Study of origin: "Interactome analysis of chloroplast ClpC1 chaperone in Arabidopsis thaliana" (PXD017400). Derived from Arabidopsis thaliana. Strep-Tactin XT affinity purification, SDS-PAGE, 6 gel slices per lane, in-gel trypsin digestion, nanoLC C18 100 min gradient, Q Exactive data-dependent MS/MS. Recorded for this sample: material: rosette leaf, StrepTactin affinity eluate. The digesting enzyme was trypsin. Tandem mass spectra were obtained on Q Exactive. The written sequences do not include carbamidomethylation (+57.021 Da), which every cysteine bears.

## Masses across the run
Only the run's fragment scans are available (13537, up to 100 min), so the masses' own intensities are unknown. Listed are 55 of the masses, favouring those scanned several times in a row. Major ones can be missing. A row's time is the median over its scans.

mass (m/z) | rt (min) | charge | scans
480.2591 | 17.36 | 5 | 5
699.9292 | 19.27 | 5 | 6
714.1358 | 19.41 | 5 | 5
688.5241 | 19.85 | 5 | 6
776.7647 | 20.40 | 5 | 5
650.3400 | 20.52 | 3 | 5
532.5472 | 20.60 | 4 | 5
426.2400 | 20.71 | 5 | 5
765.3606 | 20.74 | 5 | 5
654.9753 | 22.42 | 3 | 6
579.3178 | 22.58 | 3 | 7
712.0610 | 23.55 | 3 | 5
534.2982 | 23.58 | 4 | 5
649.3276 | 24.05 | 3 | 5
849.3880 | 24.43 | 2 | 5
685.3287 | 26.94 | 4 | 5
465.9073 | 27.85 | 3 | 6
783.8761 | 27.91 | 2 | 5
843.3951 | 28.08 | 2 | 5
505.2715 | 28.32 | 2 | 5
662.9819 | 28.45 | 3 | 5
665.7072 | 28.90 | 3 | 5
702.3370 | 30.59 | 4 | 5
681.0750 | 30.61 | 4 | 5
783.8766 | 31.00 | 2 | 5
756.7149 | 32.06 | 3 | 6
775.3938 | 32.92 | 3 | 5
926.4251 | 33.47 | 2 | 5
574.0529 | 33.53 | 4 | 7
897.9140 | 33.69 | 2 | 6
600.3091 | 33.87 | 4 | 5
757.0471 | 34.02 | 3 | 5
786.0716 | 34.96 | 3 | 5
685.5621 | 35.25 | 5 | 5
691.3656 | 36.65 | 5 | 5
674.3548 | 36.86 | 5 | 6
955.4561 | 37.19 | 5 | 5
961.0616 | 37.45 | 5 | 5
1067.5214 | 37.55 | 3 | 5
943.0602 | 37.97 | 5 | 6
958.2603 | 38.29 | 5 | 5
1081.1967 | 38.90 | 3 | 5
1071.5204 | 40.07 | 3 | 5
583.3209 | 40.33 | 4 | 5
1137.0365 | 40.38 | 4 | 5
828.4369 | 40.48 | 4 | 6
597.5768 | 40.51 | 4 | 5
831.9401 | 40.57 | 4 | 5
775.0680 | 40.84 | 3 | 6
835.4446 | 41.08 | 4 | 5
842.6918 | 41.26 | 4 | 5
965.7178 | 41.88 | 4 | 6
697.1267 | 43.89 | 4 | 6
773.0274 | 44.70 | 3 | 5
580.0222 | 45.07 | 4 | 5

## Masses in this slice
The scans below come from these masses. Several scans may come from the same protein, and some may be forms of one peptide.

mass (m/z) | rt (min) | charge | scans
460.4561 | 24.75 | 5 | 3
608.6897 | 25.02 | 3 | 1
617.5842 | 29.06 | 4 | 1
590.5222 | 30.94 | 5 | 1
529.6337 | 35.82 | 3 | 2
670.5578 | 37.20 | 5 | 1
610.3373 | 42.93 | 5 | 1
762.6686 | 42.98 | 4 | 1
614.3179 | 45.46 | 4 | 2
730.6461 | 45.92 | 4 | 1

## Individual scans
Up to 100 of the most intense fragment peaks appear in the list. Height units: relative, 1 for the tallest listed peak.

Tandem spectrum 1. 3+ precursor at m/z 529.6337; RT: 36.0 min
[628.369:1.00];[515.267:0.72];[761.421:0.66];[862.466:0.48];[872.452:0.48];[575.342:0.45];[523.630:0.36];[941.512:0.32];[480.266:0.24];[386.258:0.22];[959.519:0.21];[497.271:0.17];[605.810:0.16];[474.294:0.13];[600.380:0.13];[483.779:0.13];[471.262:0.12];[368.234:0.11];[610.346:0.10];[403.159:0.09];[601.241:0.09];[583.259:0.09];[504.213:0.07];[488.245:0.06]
Annotated peaks:
474.294 → y4
575.342 → y5 +T
761.421 → y6 +W
862.466 → y7 +T
959.519 → y8 +P
480.266 → y8^2+
628.369 → b6
941.512 → y8-H2O
471.262 → y8-H2O^2+
368.234 → b4-H2O
497.271 → b5-H2O
605.810 → b11-H2O^2+
523.630 → p-H2O^3+
504.213 → internal TWTD
Proposed sequence: SGKIELPTWTDIVK
Confidence: fairly confident
Source protein: Small ribosomal subunit protein eS19z (RPS19A, Q9SGA6)

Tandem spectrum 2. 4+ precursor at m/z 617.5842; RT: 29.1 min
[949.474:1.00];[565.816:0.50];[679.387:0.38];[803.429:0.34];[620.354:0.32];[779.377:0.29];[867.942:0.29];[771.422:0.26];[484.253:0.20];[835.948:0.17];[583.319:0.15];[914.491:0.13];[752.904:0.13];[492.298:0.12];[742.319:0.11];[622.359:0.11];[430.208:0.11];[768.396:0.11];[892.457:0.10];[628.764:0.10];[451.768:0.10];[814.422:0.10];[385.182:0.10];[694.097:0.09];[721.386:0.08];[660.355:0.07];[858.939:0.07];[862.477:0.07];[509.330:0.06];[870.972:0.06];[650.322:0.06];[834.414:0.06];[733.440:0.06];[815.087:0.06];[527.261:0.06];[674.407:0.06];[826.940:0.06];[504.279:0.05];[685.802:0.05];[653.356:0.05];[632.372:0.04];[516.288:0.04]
Annotated peaks:
674.407 → y6
451.768 → y8^2+ +LD
516.288 → y9^2+ +E
565.816 → y10^2+ +V
622.359 → y11^2+ +I
679.387 → y12^2+ +N
752.904 → y13^2+ +M(+15.99)
803.429 → y14^2+ +T
867.942 → y15^2+ +E
583.319 → y20^4+
492.298 → b4
620.354 → b5 +Q
733.440 → b6 +L
862.477 → b7 +E
771.422 → y7-H2O
835.948 → y15-CH4SO^2+
858.939 → y15-H2O^2+
660.355 → b11-H2O^2+
Proposed sequence: HILQQLETM(+15.99)NIVELDTKGGRR
Confidence: confident
Source protein: Small ribosomal subunit protein eS19z (RPS19A, Q9SGA6)

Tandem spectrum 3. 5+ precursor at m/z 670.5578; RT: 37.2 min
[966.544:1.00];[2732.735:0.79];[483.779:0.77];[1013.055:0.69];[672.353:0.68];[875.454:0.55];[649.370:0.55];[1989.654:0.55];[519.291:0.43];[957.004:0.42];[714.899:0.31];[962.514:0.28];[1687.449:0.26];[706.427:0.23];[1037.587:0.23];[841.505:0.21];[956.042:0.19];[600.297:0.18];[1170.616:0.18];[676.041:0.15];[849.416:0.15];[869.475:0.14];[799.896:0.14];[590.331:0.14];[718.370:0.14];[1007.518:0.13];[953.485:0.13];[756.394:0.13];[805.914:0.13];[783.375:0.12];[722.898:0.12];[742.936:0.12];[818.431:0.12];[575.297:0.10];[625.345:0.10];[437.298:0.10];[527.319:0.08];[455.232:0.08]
Annotated peaks: nothing assigned
Proposed sequence: unassigned

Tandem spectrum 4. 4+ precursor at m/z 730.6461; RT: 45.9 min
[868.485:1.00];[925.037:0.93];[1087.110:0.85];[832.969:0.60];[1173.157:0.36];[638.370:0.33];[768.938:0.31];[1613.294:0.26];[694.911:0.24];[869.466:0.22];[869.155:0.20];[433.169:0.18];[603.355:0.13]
Annotated peaks:
638.370 → y11^2+
694.911 → y12^2+ +I
832.969 → y14^2+ +EF
868.485 → y15^2+ +A
925.037 → y16^2+ +L
1087.110 → y19^2+ +PNI
1173.157 → y21^2+ +GD
Proposed sequence: ISNPYGDPNILAEFIAGQLKNRVSFR
Confidence: fairly confident
Source protein: Small ribosomal subunit protein uS3c (rps3, P56798)

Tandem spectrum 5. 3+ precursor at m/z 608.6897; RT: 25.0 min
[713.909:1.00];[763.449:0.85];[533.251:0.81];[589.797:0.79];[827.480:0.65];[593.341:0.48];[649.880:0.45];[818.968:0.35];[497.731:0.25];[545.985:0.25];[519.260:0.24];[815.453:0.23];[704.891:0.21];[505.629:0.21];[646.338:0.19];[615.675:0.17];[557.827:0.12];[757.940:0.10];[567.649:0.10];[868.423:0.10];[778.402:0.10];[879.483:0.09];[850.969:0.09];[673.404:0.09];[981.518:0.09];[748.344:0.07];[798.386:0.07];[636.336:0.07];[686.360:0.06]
Annotated peaks:
673.404 → y6
557.827 → y10^2+
593.341 → y11^2+ +A
649.880 → y12^2+ +I
713.909 → y13^2+ +Q
763.449 → y14^2+ +V
827.480 → y15^2+ +Q
818.968 → y15-NH3^2+
Proposed sequence: GIQVQIAGRIDGKEIAR
Confidence: fairly confident
Source protein: Small ribosomal subunit protein uS3c (rps3, P56798)

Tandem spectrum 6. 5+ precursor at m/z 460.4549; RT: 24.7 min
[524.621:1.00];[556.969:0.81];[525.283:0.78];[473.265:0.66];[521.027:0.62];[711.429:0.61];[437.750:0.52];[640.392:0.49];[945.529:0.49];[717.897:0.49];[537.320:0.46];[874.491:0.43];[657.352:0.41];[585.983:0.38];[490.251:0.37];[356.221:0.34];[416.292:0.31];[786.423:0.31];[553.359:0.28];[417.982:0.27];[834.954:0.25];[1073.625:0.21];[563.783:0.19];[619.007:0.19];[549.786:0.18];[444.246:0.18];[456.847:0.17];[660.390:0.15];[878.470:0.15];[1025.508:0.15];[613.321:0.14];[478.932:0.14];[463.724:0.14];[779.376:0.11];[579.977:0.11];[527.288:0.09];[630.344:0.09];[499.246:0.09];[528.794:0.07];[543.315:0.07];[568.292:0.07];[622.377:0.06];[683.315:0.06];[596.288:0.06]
Annotated peaks:
553.359 → y4
640.392 → y5 +S
711.429 → y6 +A
356.221 → y6^2+
874.491 → y7 +Y
437.750 → y7^2+
945.529 → y8 +A
473.265 → y8^2+
1073.625 → y9 +K
537.320 → y9^2+
660.390 → y11^2+ +FV
717.897 → y12^2+ +D
478.932 → y12^3+
786.423 → y13^2+ +H
524.621 → y13^3+
834.954 → y14^2+ +P
556.969 → y14^3+
878.470 → y15^2+ +S
585.983 → y15^3+
619.007 → y16^3+ +V
657.352 → y17^3+ +D
444.246 → b4
543.315 → b5 +V
630.344 → b6 +S
490.251 → b9^2+ +PHD
563.783 → b10^2+ +F
613.321 → b11^2+ +V
622.377 → y5-H2O
456.847 → p-H2O^5+
596.288 → internal PHDFV
Proposed sequence: TVKDVSPHDFVKAYASHLKR
Confidence: confident
Source protein: Small ribosomal subunit protein eS19z (RPS19A, Q9SGA6) (or a close relative)

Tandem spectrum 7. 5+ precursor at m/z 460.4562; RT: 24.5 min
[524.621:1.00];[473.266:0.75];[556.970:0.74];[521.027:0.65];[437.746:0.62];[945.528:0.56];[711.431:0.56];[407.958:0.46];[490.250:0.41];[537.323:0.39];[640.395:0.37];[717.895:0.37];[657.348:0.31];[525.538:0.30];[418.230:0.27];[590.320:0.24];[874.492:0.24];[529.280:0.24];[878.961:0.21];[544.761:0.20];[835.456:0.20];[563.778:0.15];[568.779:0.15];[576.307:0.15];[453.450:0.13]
Same precursor as scan 6 and at about the same time. Shared peaks include scan 6's y7^2+, y8, y8^2+, y9^2+, y12^2+, y13^3+, y14^3+ and y17^3+.
Annotated peaks:
640.395 → y5
711.431 → y6 +A
874.492 → y7 +Y
437.746 → y7^2+
945.528 → y8 +A
473.266 → y8^2+
537.323 → y9^2+ +K
717.895 → y12^2+ +DFV
524.621 → y13^3+ +H
556.970 → y14^3+ +P
657.348 → y17^3+ +DVS
490.250 → b9^2+
563.778 → b10^2+ +F
Proposed sequence: TVKDVSPHDFVKAYASHLKR
Confidence: confident
Source protein: Small ribosomal subunit protein eS19z (RPS19A, Q9SGA6) (or a close relative)

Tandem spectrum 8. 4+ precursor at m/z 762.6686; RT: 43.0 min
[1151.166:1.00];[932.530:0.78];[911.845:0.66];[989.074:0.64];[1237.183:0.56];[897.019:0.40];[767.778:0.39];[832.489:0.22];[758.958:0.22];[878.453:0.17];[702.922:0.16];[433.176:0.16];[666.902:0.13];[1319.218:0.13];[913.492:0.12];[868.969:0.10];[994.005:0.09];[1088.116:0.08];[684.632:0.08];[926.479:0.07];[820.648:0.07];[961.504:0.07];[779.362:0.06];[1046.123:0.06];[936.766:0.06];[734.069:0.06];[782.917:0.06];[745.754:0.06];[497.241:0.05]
Against scan 4, this peptide measures about 128.09 Da heavier. Moved by the same mass, divided by the ion's charge: that scan's y12^2+ to 758.958 (y13^2+ here), y14^2+ to 897.019 (y15^2+ here), y15^2+ to 932.530 (y16^2+ here), y16^2+ to 989.074 (y17^2+ here), y19^2+ to 1151.166 (y20^2+ here).
Annotated peaks:
666.902 → y11^2+
758.958 → y13^2+ +IA
832.489 → y14^2+ +F
897.019 → y15^2+ +E
932.530 → y16^2+ +A
989.074 → y17^2+ +L
1151.166 → y20^2+ +PNI
767.778 → y20^3+
1237.183 → y22^2+ +GD
911.845 → y24^3+ +PY
Proposed sequence: ISNPYGDPNILAEFIAGQLKNRVSFRK
Confidence: fairly confident
Source protein: Small ribosomal subunit protein uS3c (rps3, P56798)

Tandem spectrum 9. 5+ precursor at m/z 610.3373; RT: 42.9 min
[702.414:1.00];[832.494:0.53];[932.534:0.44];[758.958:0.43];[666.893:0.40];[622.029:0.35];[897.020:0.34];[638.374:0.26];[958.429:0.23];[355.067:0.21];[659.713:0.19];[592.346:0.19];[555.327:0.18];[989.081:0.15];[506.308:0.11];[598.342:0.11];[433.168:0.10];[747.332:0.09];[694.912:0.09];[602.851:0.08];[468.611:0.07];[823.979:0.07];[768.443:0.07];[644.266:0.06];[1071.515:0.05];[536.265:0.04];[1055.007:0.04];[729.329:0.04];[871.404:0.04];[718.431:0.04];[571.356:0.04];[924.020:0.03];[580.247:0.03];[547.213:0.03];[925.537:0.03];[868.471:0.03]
Same neutral mass as scan 8, in a different charge state and at about the same time. The peaks in common include scan 8's y11^2+, y13^2+, y14^2+, y15^2+, y16^2+ and y17^2+.
Annotated peaks:
638.374 → y10^2+
666.893 → y11^2+ +G
702.414 → y12^2+ +A
468.611 → y12^3+
758.958 → y13^2+ +I
506.308 → y13^3+
832.494 → y14^2+ +F
555.327 → y14^3+
897.020 → y15^2+ +E
598.342 → y15^3+
932.534 → y16^2+ +A
622.029 → y16^3+
989.081 → y17^2+ +L
659.713 → y17^3+
747.332 → b7
958.429 → b9 +PN
1071.515 → b10 +I
823.979 → y14-NH3^2+
924.020 → y16-NH3^2+
729.329 → b7-H2O
644.266 → internal PYGDPN
Proposed sequence: ISNPYGDPNILAEFIAGQLKNRVSFRK
Confidence: fairly confident
Source protein: Small ribosomal subunit protein uS3c (rps3, P56798)

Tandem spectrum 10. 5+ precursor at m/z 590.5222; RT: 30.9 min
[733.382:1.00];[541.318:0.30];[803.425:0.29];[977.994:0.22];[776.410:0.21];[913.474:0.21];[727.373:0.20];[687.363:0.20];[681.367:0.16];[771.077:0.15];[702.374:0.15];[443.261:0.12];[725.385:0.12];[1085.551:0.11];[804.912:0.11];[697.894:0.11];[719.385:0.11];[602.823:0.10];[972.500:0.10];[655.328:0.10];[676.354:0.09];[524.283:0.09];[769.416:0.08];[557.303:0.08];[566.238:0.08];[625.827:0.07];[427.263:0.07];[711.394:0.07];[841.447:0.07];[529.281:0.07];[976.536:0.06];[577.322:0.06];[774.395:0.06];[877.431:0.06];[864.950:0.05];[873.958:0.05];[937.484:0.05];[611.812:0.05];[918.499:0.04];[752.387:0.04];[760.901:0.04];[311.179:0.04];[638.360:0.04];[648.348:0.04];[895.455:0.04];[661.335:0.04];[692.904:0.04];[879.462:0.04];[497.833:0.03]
Annotated peaks:
443.261 → y4
776.410 → y6 +WF
976.536 → y8 +SL
557.303 → y9^2+ +H
625.827 → y10^2+ +H
733.382 → y12^2+ +QS
771.077 → y20^3+
803.425 → y21^3+ +P
841.447 → y22^3+ +N
427.263 → b4
541.318 → b5 +N
638.360 → b6 +P
918.499 → b17^2+
687.363 → b19^3+ +HS
524.283 → b5-NH3
Proposed sequence: GQKINPLGFRLGTTQSHHSLWFAQPK
Confidence: fairly confident
Source protein: Small ribosomal subunit protein uS3c (rps3, P56798)

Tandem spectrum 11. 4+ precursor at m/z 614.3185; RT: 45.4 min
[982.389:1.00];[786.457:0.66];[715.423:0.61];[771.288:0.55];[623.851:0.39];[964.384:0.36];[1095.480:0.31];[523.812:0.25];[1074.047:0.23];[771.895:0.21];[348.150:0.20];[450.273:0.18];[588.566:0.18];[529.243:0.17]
Annotated peaks:
715.423 → y6
786.457 → y7 +A
450.273 → y8^2+ +I
523.812 → y9^2+ +F
623.851 → y11^2+ +AE
771.288 → b7
982.389 → b9 +PN
1095.480 → b10 +I
964.384 → b9-H2O
Proposed sequence: ISNPYGDPNILAEFIAGQLKNR with an aluminium ion in place of three protons (+23.958 Da) (unlocalised)
Confidence: tentative
Source protein: Small ribosomal subunit protein uS3c (rps3, P56798), if the peptide is right

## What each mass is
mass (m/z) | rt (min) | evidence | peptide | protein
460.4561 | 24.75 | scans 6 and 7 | TVKDVSPHDFVKAYASHLKR | RPS19A (or a close relative)
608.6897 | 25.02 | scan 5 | GIQVQIAGRIDGKEIAR | rps3
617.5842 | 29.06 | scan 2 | HILQQLETM(+15.99)NIVELDTKGGRR | RPS19A
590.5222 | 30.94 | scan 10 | GQKINPLGFRLGTTQSHHSLWFAQPK | rps3
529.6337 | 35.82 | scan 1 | SGKIELPTWTDIVK | RPS19A
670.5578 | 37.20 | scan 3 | not assigned | -
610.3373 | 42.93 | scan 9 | ISNPYGDPNILAEFIAGQLKNRVSFRK | rps3
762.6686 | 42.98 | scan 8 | ISNPYGDPNILAEFIAGQLKNRVSFRK | rps3
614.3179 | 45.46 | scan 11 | ISNPYGDPNILAEFIAGQLKNR with an aluminium ion in place of three protons (+23.958 Da) (unlocalised) (only a guess) | rps3, if the peptide is right
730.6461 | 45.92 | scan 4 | ISNPYGDPNILAEFIAGQLKNRVSFR | rps3

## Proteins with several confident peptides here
- Scans 1, 2, 6 and 7: 3 peptides of Small ribosomal subunit protein eS19z (RPS19A, Q9SGA6). These scans cover residues 6-39 and 103-123 of its 143 residues. 1 of the peptides could also come from a close relative.
- Scans 4, 5, 8, 9 and 10: 4 peptides of Small ribosomal subunit protein uS3c (rps3, P56798). These scans cover residues 2-27, 117-143 and 159-175 of its 218 residues. Scan 11 may belong here too.